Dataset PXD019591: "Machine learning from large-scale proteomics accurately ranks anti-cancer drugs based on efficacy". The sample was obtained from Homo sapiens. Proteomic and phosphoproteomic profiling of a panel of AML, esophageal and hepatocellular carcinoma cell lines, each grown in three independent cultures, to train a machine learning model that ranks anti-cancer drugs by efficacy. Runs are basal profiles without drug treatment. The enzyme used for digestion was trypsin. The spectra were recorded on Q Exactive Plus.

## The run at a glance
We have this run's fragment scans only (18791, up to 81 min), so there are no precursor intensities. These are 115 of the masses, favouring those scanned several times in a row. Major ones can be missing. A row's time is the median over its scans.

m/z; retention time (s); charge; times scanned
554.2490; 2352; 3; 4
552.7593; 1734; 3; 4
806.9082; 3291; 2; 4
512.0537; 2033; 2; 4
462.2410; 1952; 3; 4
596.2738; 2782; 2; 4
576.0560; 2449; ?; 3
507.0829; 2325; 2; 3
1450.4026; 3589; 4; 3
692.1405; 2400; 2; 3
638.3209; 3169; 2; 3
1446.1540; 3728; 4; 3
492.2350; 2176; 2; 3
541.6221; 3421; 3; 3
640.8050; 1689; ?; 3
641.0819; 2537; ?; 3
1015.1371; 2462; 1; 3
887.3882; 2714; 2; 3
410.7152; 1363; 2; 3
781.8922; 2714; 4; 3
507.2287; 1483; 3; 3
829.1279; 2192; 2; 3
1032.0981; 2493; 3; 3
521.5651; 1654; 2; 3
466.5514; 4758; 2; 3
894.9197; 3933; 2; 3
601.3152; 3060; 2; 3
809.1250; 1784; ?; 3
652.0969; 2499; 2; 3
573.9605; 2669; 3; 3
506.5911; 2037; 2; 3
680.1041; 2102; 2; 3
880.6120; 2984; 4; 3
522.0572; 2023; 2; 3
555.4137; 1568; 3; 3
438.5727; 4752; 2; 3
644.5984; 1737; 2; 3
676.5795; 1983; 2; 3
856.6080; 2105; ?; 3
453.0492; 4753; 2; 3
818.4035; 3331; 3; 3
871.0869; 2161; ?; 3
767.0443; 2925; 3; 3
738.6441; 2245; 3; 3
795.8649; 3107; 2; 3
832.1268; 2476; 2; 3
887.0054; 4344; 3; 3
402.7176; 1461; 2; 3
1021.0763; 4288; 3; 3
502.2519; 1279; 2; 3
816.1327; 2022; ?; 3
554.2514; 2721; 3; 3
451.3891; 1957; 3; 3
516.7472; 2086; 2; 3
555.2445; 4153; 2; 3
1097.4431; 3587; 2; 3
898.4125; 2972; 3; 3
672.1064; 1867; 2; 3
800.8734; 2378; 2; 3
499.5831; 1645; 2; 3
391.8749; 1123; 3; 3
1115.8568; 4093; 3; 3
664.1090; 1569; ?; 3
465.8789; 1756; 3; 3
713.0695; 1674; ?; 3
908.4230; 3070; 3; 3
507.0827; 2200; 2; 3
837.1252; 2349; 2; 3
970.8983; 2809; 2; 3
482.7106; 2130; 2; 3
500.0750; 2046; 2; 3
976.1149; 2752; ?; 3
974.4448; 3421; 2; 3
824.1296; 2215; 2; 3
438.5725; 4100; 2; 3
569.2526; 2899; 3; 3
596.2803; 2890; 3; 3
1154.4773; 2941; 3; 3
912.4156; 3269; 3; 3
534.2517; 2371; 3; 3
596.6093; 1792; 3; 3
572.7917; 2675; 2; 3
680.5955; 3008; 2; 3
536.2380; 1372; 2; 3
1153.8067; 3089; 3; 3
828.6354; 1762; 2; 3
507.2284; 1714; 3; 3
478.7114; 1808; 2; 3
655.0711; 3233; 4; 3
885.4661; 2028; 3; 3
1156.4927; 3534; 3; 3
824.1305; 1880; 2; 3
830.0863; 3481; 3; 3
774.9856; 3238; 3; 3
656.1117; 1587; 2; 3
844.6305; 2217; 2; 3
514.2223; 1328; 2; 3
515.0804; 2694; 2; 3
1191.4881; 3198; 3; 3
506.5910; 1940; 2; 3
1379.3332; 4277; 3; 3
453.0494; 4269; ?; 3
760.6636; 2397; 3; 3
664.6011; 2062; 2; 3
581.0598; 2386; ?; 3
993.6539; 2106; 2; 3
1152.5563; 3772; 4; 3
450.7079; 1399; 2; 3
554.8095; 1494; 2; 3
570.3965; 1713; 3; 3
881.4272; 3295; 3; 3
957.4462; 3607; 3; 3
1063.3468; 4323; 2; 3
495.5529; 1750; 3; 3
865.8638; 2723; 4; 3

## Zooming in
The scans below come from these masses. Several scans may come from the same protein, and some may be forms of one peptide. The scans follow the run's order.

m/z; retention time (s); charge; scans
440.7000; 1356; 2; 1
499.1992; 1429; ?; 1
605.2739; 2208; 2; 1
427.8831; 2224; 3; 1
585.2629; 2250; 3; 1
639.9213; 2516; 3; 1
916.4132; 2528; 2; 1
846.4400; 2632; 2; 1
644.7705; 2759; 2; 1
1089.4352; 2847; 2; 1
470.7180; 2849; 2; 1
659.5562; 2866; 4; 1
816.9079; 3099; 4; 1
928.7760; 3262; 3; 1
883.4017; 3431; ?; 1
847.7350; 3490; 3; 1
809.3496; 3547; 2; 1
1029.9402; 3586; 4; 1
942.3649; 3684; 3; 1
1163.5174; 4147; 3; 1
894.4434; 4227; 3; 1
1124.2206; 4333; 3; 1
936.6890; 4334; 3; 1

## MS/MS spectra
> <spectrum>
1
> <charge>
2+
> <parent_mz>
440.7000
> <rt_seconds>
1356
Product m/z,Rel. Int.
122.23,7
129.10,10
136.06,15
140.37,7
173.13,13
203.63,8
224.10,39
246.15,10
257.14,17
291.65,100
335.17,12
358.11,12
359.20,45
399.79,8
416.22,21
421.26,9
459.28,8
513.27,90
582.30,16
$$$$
Candidates, best first: {"LSS[Phospho]PGPSR": "confident"}
Source protein: Thioredoxin reductase 3 (TXNRD3, Q86VQ6)
Marked peaks:
173.13 a2
257.14 y5++
291.65 y6-H3PO4++
335.17 y7-H3PO4++
359.20 y3
416.22 y4
513.27 y5
582.30 y6-H3PO4

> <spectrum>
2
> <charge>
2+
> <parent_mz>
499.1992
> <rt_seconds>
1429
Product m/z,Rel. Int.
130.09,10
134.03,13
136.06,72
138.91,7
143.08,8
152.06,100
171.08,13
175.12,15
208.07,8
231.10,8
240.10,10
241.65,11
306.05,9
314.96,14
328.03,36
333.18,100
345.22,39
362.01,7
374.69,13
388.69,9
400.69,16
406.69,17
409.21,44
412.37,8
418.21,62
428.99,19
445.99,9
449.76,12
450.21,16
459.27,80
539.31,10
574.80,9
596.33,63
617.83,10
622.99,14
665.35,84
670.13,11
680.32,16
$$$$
Candidates, best first: {"SM[Oxidation]S[Phospho]GGHGLR": "confident"}
Source protein: Tuberin (TSC2, P49815)
Marked peaks:
171.08 b2-CH4SO
175.12 y1
241.65 y4++
333.18 y7-H3PO4++
345.22 y3
406.69 y8-H3PO4++
450.21 precursor-H3PO4++
539.31 y5
596.33 y6
665.35 y7-H3PO4

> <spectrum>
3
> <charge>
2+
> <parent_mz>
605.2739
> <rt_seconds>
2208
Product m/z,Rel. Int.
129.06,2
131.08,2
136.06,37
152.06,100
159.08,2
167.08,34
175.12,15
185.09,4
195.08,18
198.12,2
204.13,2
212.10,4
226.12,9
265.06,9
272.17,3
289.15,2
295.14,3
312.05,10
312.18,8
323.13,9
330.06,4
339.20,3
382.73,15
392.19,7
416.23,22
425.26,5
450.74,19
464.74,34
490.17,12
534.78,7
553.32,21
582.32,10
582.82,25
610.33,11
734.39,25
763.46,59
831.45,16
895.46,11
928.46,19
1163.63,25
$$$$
Candidates, best first: {"INEY[Phospho]GQIHR": "fairly confident"}
Source protein: Matrilin-3 (MATN3, O15232)
Marked peaks:
175.12 y1
312.18 y2
425.26 y3
553.32 y4
610.33 y5

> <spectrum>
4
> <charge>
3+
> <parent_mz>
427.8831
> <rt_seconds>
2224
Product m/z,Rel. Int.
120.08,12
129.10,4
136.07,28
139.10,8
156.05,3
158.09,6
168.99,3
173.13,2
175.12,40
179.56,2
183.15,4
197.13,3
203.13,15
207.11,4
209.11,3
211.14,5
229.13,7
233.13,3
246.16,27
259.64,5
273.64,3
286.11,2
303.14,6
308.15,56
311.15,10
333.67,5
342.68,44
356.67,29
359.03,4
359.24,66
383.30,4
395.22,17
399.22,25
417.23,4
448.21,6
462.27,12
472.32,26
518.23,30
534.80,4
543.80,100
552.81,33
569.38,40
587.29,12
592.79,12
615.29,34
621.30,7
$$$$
Candidates, best first: {"PYRES[Phospho]PLLAR": "confident"}
Source protein: BTB/POZ domain-containing protein KCTD3 (KCTD3, Q9Y597)
Marked peaks:
158.09 y1-NH3
175.12 y1
183.15 int. PL-CO
209.11 b3++
211.14 int. PL
229.13 y2-NH3
233.13 a2
246.16 y2
273.64 b4++
308.15 b5-H3PO4++
356.67 b6-H3PO4++
359.24 y3
395.22 precursor-H3PO4+++
417.23 b3
462.27 y8-H3PO4++
472.32 y4
543.80 y9-H3PO4++
569.38 y5
592.79 y9++
615.29 b5-H3PO4

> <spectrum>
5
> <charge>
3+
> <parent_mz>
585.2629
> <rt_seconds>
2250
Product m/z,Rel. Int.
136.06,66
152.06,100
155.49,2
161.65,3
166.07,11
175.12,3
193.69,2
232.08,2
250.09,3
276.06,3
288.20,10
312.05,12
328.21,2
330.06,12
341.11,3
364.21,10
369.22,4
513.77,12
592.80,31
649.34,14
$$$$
Candidates, best first: {"S[Phospho]DSSLGTPSDGRPELR": "tentative", "SDS[Phospho]SLGTPSDGRPELR": "doubtful", "SDSS[Phospho]LGTPSDGRPELR": "doubtful"}
The site of the modification is ambiguous.
Source protein: Cdc42-interacting protein 4 (TRIP10, Q15642)
Marked peaks for the leading candidate:
175.12 y1
288.20 y2
364.21 y6++
513.77 y9++
592.80 y11++
649.34 y12++

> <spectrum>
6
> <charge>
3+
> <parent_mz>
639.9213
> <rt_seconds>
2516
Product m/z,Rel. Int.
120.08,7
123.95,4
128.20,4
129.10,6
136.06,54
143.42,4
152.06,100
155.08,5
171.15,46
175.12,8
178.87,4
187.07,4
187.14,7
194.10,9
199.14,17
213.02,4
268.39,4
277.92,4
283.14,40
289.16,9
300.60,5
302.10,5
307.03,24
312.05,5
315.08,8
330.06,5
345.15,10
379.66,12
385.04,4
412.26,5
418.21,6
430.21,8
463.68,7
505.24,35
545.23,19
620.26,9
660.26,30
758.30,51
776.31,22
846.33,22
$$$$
Candidates, best first: {"VVPGQFDDADSS[Phospho]DSENR": "tentative", "VVPGQFDDADS[Phospho]SDSENR": "doubtful"}
The site of the modification is ambiguous.
Source protein: Serine/threonine-protein kinase RIO1 (RIOK1, Q9BRS2)
Marked peaks for the leading candidate:
120.08 imm. F
171.15 a2
175.12 y1
199.14 b2
283.14 int. PGQ
289.16 y2
302.10 int. DDA
345.15 y6-H3PO4++
418.21 y3
430.21 int. PGQF
505.24 y4
545.23 int. PGQFD
620.26 y5
660.26 int. PGQFDD
776.31 y7-H3PO4

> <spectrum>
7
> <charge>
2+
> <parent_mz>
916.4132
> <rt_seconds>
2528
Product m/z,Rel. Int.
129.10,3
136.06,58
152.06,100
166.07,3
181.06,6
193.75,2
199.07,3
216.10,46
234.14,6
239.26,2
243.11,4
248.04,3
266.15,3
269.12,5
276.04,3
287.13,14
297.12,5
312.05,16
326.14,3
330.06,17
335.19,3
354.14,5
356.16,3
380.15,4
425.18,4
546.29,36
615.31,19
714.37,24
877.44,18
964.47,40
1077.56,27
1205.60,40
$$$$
Candidates, best first: {"SQANGAGALSYVS[Phospho]PNTSK": "confident"}
Source protein: Poly(A)-specific ribonuclease PARN (PARN, O95453)
Marked peaks:
129.10 y1-H2O
199.07 b2-NH3
216.10 b2
234.14 y2
243.11 int. ANG
269.12 b3-H2O
287.13 b3
335.19 y3
546.29 y5
615.31 y6-H3PO4
714.37 y7-H3PO4
877.44 y8-H3PO4
964.47 y9-H3PO4
1077.56 y10-H3PO4
1205.60 y12-H3PO4

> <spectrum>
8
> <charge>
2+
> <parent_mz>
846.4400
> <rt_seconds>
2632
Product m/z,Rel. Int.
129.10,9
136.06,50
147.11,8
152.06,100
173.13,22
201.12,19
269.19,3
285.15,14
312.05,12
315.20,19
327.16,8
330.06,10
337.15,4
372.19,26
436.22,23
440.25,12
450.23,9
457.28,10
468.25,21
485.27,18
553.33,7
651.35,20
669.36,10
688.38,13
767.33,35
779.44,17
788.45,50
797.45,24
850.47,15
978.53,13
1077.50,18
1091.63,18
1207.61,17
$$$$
Candidates, best first: {"SLGNILQAKPTSS[Phospho]PAK": "tentative", "SLGNILQAKPTS[Phospho]SPAK": "doubtful", "SLGNILQAKPT[Phospho]SSPAK": "doubtful"}
The site of the modification is ambiguous.
Source protein: Treacle protein (TCOF1, Q13428)
Marked peaks for the leading candidate:
129.10 y1-H2O
147.11 y1
173.13 a2
201.12 b2
285.15 int. LGN
315.20 y3
372.19 b4
457.28 a5
468.25 b5-NH3
485.27 b5
669.36 y7-H3PO4
767.33 y7
779.44 b8-H2O
797.45 b8
1077.50 y10-NH3
1207.61 y11

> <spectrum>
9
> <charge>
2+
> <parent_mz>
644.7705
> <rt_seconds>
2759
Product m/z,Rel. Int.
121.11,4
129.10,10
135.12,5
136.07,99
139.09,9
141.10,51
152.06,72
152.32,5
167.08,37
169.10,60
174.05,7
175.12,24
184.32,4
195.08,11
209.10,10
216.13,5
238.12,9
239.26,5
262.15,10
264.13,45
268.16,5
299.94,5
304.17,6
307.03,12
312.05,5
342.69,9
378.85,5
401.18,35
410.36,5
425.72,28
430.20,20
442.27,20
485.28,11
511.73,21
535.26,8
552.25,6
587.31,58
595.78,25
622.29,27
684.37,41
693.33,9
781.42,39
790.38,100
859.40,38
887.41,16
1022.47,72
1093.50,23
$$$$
Candidates, best first: {"PAYS[Phospho]PASWSSR": "confident"}
Source protein: Plakophilin-3 (PKP3, Q9Y446)
Marked peaks:
141.10 a2
169.10 b2
175.12 y1
262.15 y2
401.18 b4-H3PO4
430.20 y8-H3PO4++
511.73 y9-H3PO4++
535.26 y4
595.78 precursor-H3PO4++
622.29 y5
693.33 y6
790.38 y7
859.40 y8-H3PO4
1022.47 y9-H3PO4
1093.50 y10-H3PO4

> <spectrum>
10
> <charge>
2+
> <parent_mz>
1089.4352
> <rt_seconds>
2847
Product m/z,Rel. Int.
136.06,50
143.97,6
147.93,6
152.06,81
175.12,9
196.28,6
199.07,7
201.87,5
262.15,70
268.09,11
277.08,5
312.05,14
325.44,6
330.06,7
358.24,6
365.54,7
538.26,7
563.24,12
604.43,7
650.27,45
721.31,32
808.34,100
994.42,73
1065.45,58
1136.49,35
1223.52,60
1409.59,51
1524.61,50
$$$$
Candidates, best first: {"S[Phospho]QSGTLDGESAAWSASGEDSR": "tentative", "SQS[Phospho]GTLDGESAAWSASGEDSR": "doubtful", "SQSGT[Phospho]LDGESAAWSASGEDSR": "doubtful"}
The site of the modification is ambiguous.
Source protein: Tuberin (TSC2, P49815)
Marked peaks for the leading candidate:
175.12 y1
262.15 y2
563.24 y5
650.27 y6
721.31 y7
808.34 y8
994.42 y9
1065.45 y10
1136.49 y11
1223.52 y12
1409.59 y14
1524.61 y15

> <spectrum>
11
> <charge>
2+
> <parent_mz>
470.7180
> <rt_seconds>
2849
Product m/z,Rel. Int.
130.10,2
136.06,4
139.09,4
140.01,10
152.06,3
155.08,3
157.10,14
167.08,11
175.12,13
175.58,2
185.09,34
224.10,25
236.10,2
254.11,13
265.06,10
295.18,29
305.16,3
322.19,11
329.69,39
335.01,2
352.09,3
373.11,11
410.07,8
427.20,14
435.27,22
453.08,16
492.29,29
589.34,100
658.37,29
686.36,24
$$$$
Candidates, best first: {"SPS[Phospho]PGLFR": "confident"}
Source protein: Claspin (CLSPN, Q9HAW4)
Marked peaks:
155.08 int. PG
157.10 a2
167.08 b2-H2O
175.12 y1
185.09 b2
254.11 b3-H3PO4
265.06 int. PS[Phospho]
295.18 y5++
305.16 y2-NH3
322.19 y2
329.69 y6-H3PO4++
352.09 b3
427.20 y7++
435.27 y3
492.29 y4
589.34 y5
658.37 y6-H3PO4

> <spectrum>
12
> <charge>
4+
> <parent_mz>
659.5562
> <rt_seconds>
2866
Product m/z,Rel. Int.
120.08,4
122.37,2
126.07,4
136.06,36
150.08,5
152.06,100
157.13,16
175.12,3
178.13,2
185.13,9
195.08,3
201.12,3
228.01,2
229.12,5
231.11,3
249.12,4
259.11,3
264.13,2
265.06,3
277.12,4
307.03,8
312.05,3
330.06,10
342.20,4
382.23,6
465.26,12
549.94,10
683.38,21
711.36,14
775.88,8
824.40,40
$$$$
Candidates, best first: {"ALVEFESNPEETREPGS[Phospho]PPSVQR": "leaning", "ALVEFESNPEET[Phospho]REPGSPPSVQR": "doubtful"}
The site of the modification is ambiguous.
Source protein: Coiled-coil domain-containing protein 86 (CCDC86, Q9H6F5)
Marked peaks for the leading candidate:
120.08 imm. F
157.13 a2
175.12 y1
185.13 b2
342.20 y6++
683.38 y6
711.36 y13-H3PO4++
775.88 y14-H3PO4++
824.40 y15-H3PO4++

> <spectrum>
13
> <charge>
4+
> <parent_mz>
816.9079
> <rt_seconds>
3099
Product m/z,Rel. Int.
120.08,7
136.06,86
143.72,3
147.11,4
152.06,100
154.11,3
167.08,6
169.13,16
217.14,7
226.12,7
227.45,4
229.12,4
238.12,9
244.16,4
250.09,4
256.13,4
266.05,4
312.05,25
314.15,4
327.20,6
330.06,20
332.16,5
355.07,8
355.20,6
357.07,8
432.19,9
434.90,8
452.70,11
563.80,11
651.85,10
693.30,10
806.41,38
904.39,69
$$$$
Candidates, best first: {"LMSLLTSPHQPPPPPPASASPSAVPNGPQS[Phospho]PK": "tentative"}
Source protein: Formin-binding protein 1 (FNBP1, Q96RU3), if the peptide is right
Marked peaks:
147.11 y1
217.14 a2
238.12 int. PAS-H2O
244.16 y2
256.13 int. PAS
314.15 b3-H2O
332.16 b3
355.20 int. PSAV
452.70 y8++
651.85 b12++
693.30 y6
806.41 y8-H3PO4
904.39 y8

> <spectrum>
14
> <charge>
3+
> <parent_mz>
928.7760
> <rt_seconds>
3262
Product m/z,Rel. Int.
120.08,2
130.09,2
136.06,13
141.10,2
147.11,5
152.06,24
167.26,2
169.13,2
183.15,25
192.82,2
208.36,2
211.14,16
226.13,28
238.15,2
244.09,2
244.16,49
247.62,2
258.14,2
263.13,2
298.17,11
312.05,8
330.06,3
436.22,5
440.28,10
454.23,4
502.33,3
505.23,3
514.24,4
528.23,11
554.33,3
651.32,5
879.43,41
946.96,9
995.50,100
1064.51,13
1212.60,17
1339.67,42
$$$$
Candidates, best first: {"GSVPLSSS[Phospho]PPATHFPDETEITNPVPK": "tentative", "GSVPLS[Phospho]SSPPATHFPDETEITNPVPK": "doubtful", "GS[Phospho]VPLSSSPPATHFPDETEITNPVPK": "doubtful", "GSVPLSS[Phospho]SPPATHFPDETEITNPVPK": "doubtful"}
The site of the modification is ambiguous.
Source protein: DNA topoisomerase 2-alpha (TOP2A, P11388)
Marked peaks for the leading candidate:
120.08 imm. F
130.09 y1-NH3
147.11 y1
183.15 int. PL-CO
211.14 int. PL
244.16 y2
298.17 int. PLS
440.28 y4
554.33 y5
651.32 int. PPATHF
995.50 y18++
1339.67 y12

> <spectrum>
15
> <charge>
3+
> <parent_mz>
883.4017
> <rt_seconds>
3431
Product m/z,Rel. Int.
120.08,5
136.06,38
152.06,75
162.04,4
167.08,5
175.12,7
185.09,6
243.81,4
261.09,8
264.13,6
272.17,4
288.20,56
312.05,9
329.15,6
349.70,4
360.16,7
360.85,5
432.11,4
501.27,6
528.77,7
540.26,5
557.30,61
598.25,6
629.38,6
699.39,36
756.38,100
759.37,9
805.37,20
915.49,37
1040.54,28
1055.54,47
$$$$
Candidates, best first: {"MEVLS[Phospho]PASPGGLSDGNPSLSDPSTPR": "doubtful", "MEVLSPAS[Phospho]PGGLSDGNPSLSDPSTPR": "doubtful", "MEVLSPASPGGLSDGNPS[Phospho]LSDPSTPR": "doubtful", "MEVLSPASPGGLS[Phospho]DGNPSLSDPSTPR": "doubtful"}
The site of the modification is ambiguous.
Source protein: Myb/SANT-like DNA-binding domain-containing protein 2 (MSANTD2, Q6P1R3), if the peptide is right
Marked peaks for the leading candidate:
175.12 y1
261.09 b2
272.17 y2
360.16 b3
528.77 y10++
557.30 y5
759.37 y7

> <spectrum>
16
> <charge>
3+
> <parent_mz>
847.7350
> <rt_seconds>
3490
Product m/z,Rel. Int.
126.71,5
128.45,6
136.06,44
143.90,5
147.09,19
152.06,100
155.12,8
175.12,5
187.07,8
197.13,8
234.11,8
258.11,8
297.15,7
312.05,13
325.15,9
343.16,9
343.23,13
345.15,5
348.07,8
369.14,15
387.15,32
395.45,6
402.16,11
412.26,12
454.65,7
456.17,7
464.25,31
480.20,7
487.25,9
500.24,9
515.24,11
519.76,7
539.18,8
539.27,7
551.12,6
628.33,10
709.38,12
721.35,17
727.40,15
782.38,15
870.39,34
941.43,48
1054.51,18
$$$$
Candidates, best first: {"TDQGILVTNQDAC[Carbamidomethyl]ALASSVSS[Phospho]PVK": "leaning"}
Source protein: MAX gene-associated protein (MGA, Q8IWI9), if the peptide is right
Marked peaks:
343.23 y3
402.16 b4
412.26 y4-H3PO4
515.24 b5
628.33 b6
709.38 b7-H2O
727.40 b7
870.39 y8
941.43 y9
1054.51 y10

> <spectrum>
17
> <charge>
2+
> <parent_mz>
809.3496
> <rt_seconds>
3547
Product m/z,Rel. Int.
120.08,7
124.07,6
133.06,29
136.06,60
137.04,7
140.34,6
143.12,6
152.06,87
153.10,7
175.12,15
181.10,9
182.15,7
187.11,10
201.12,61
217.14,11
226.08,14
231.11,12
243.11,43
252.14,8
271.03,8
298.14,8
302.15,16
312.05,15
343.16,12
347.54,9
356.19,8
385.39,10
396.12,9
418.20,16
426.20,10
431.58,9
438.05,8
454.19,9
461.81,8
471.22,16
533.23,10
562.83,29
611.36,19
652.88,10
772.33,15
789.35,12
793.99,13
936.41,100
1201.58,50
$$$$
Candidates, best first: none found

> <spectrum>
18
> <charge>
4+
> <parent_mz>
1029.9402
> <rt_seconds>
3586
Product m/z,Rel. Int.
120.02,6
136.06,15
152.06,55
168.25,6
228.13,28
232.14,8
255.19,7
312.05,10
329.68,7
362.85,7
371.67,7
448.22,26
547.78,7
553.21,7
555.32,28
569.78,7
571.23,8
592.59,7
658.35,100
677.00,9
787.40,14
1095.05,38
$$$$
Candidates, best first: {"NLS[Phospho]PSQEEAGLEDGVSGEISDTELEQTDSC[Carbamidomethyl]AEPLSEGR at M+1": "doubtful", "NLSPSQEEAGLEDGVSGEISDTELEQTDS[Phospho]C[Carbamidomethyl]AEPLSEGR at M+1": "doubtful", "NLSPS[Phospho]QEEAGLEDGVSGEISDTELEQTDSC[Carbamidomethyl]AEPLSEGR at M+1": "doubtful", "NLSPSQEEAGLEDGVS[Phospho]GEISDTELEQTDSC[Carbamidomethyl]AEPLSEGR at M+1": "doubtful"}
The site of the modification is ambiguous.
Source protein: Poly(A)-specific ribonuclease PARN (PARN, O95453), if the peptide is right
Marked peaks for the leading candidate:
228.13 b2
232.14 y2
329.68 y6++
448.22 y4
571.23 int. PSQEE
658.35 y6
787.40 y7

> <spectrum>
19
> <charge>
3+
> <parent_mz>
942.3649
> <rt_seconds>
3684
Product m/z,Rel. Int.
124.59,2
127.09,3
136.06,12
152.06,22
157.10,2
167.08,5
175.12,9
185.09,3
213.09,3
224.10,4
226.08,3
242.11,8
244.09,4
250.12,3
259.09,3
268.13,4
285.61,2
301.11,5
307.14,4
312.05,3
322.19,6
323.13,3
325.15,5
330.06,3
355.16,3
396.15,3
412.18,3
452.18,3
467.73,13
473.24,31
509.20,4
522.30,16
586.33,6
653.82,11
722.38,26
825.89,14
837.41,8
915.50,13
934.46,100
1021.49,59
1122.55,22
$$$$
Candidates, best first: {"QPNEGS[Phospho]SS[Phospho]QEEEGPSTSPDAESLFR": "doubtful", "QPNEGS[Phospho]S[Phospho]SQEEEGPSTSPDAESLFR": "doubtful", "QPNEGSS[Phospho]S[Phospho]QEEEGPSTSPDAESLFR": "doubtful"}
The site of the modification is ambiguous.
Source protein: Melanoma-associated antigen 4 (MAGEA4, P43358)
Marked peaks for the leading candidate:
157.10 int. PS-CO
167.08 int. PS-H2O
175.12 y1
185.09 int. PS
213.09 int. PD
224.10 int. GPS-H2O
226.08 int. NE-H2O
242.11 int. GPS
244.09 int. NE
259.09 int. EE
301.11 int. NEG
322.19 y2
323.13 b3-NH3
452.18 b4-NH3
467.73 y8++
509.20 b5-NH3
522.30 y4
653.82 y12++
722.38 y6
837.41 y7
934.46 y8
1021.49 y9
1122.55 y10

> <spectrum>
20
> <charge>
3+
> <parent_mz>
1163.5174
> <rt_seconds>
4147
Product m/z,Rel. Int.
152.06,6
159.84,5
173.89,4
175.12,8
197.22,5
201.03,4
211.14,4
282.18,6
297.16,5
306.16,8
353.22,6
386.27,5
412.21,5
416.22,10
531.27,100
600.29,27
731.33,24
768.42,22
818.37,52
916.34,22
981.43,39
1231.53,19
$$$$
Candidates, best first: {"VSQTPIAAGTGPNFSLSDLESSSYYSMS[Phospho]PGAMR": "fairly confident"}
Source protein: Nuclear factor 1 A-type (NFIA, Q12857)
Marked peaks:
175.12 y1
211.14 int. PI
282.18 int. PIA
297.16 b3-H2O
306.16 y2
416.22 b4
531.27 y5
600.29 y6-H3PO4
731.33 y7-H3PO4
768.42 b8
818.37 y8-H3PO4
916.34 y8
981.43 y9-H3PO4

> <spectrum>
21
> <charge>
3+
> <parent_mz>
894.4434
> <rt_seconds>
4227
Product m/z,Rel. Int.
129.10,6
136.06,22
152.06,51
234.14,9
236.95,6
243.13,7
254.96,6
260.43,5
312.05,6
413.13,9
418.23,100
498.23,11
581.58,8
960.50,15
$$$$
Candidates, best first: {"IS[Phospho]DAELEAELEKLSLSEGGLVPSSK": "doubtful", "ISDAELEAELEKLS[Phospho]LSEGGLVPSSK": "doubtful"}
The site of the modification is ambiguous.
Source protein: Charged multivesicular body protein 7 (CHMP7, Q8WUX9), if the peptide is right
Marked peaks for the leading candidate:
129.10 y1-H2O
234.14 y2
243.13 int. EL
418.23 y4
498.23 b5-H3PO4
960.50 y10

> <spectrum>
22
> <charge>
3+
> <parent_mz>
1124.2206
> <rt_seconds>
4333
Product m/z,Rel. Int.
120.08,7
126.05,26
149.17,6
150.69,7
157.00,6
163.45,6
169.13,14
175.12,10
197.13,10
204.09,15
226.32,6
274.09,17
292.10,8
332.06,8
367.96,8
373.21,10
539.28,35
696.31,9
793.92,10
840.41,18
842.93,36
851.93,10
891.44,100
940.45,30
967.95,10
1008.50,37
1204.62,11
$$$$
Candidates, best first: {"ILDPNTGEPAPVLSSPPPADVSTFLAFPS[Phospho]PEK": "tentative"}
Source protein: Ran GTPase-activating protein 1 (RANGAP1, P46060), if the peptide is right
Marked peaks:
120.08 imm. F
169.13 int. PV-CO
197.13 int. PV
373.21 y3
539.28 y5-H3PO4
840.41 b8
842.93 y16-H3PO4++
891.44 y17-H3PO4++
940.45 y17++
1008.50 b10
1204.62 b12

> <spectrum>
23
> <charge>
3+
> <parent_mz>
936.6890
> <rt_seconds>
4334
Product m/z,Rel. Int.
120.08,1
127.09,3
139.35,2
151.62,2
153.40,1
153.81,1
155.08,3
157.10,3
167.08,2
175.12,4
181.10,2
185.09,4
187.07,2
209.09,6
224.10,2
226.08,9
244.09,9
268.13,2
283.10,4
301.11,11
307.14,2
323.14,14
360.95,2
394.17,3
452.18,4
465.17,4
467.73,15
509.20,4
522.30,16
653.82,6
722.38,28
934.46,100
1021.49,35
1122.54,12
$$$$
Candidates, best first: {"[Gln->pyro-Glu]-QPNEGS[Phospho]SS[Phospho]QEEEGPSTSPDAESLFR": "doubtful", "[Gln->pyro-Glu]-QPNEGS[Phospho]S[Phospho]SQEEEGPSTSPDAESLFR": "doubtful", "[Gln->pyro-Glu]-QPNEGSS[Phospho]S[Phospho]QEEEGPSTSPDAESLFR": "doubtful", "[Gln->pyro-Glu]-QPNEGS[Phospho]SSQEEEGPS[Phospho]TSPDAESLFR": "doubtful"}
The site of the modification is ambiguous.
Source protein: Melanoma-associated antigen 4 (MAGEA4, P43358), if the peptide is right
Marked peaks for the leading candidate:
120.08 imm. F
127.09 int. GP-CO
155.08 int. GP
157.10 int. PS-CO
167.08 int. PS-H2O
175.12 y1
181.10 a2
185.09 int. PS
187.07 int. EG
209.09 b2
226.08 int. NE-H2O
244.09 int. NE
283.10 int. NEG-H2O
301.11 int. NEG
323.14 b3
452.18 b4
467.73 y8++
509.20 b5
522.30 y4
653.82 y12++
722.38 y6
934.46 y8
1021.49 y9
1122.54 y10

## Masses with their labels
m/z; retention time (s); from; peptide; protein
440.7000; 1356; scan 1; LSS[Phospho]PGPSR; TXNRD3
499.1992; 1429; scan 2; SM[Oxidation]S[Phospho]GGHGLR; TSC2
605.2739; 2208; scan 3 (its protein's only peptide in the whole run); INEY[Phospho]GQIHR; MATN3 (rests on one peptide)
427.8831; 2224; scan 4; PYRES[Phospho]PLLAR; KCTD3
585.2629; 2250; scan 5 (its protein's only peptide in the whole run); S[Phospho]DSSLGTPSDGRPELR (site uncertain); TRIP10 (rests on one peptide)
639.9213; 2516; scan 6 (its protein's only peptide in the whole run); VVPGQFDDADSS[Phospho]DSENR (site uncertain); RIOK1 (rests on one peptide)
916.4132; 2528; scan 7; SQANGAGALSYVS[Phospho]PNTSK; PARN
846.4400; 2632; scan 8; SLGNILQAKPTSS[Phospho]PAK (site uncertain); TCOF1
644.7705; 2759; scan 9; PAYS[Phospho]PASWSSR; PKP3
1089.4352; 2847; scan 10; S[Phospho]QSGTLDGESAAWSASGEDSR (site uncertain); TSC2
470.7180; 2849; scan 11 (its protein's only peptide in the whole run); SPS[Phospho]PGLFR; CLSPN (rests on one peptide)
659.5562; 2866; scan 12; ALVEFESNPEETREPGS[Phospho]PPSVQR (site uncertain); CCDC86
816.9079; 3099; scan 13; LMSLLTSPHQPPPPPPASASPSAVPNGPQS[Phospho]PK (uncertain); FNBP1, if the peptide is right
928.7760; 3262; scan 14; GSVPLSSS[Phospho]PPATHFPDETEITNPVPK (site uncertain); TOP2A
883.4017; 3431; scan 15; MEVLS[Phospho]PASPGGLSDGNPSLSDPSTPR (only a guess); MSANTD2, if the peptide is right
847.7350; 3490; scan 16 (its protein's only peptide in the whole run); TDQGILVTNQDAC[Carbamidomethyl]ALASSVSS[Phospho]PVK (uncertain); MGA, if the peptide is right (rests on one peptide)
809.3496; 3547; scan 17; unassigned; -
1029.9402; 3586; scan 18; NLS[Phospho]PSQEEAGLEDGVSGEISDTELEQTDSC[Carbamidomethyl]AEPLSEGR at M+1 (only a guess); PARN, if the peptide is right
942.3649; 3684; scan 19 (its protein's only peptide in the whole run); QPNEGS[Phospho]SS[Phospho]QEEEGPSTSPDAESLFR (site uncertain); MAGEA4 (rests on one peptide)
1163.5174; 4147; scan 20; VSQTPIAAGTGPNFSLSDLESSSYYSMS[Phospho]PGAMR; NFIA
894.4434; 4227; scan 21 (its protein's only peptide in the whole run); IS[Phospho]DAELEAELEKLSLSEGGLVPSSK (only a guess); CHMP7, if the peptide is right (rests on one peptide)
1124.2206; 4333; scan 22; ILDPNTGEPAPVLSSPPPADVSTFLAFPS[Phospho]PEK (uncertain); RANGAP1, if the peptide is right
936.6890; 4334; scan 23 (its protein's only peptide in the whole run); [Gln->pyro-Glu]-QPNEGS[Phospho]SS[Phospho]QEEEGPSTSPDAESLFR (only a guess); MAGEA4, if the peptide is right (rests on one peptide)

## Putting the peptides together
- Scans 2 and 10: 2 peptides of Tuberin (TSC2, P49815). These scans cover residues 1130-1138 and 1418-1438 of its 1807 residues.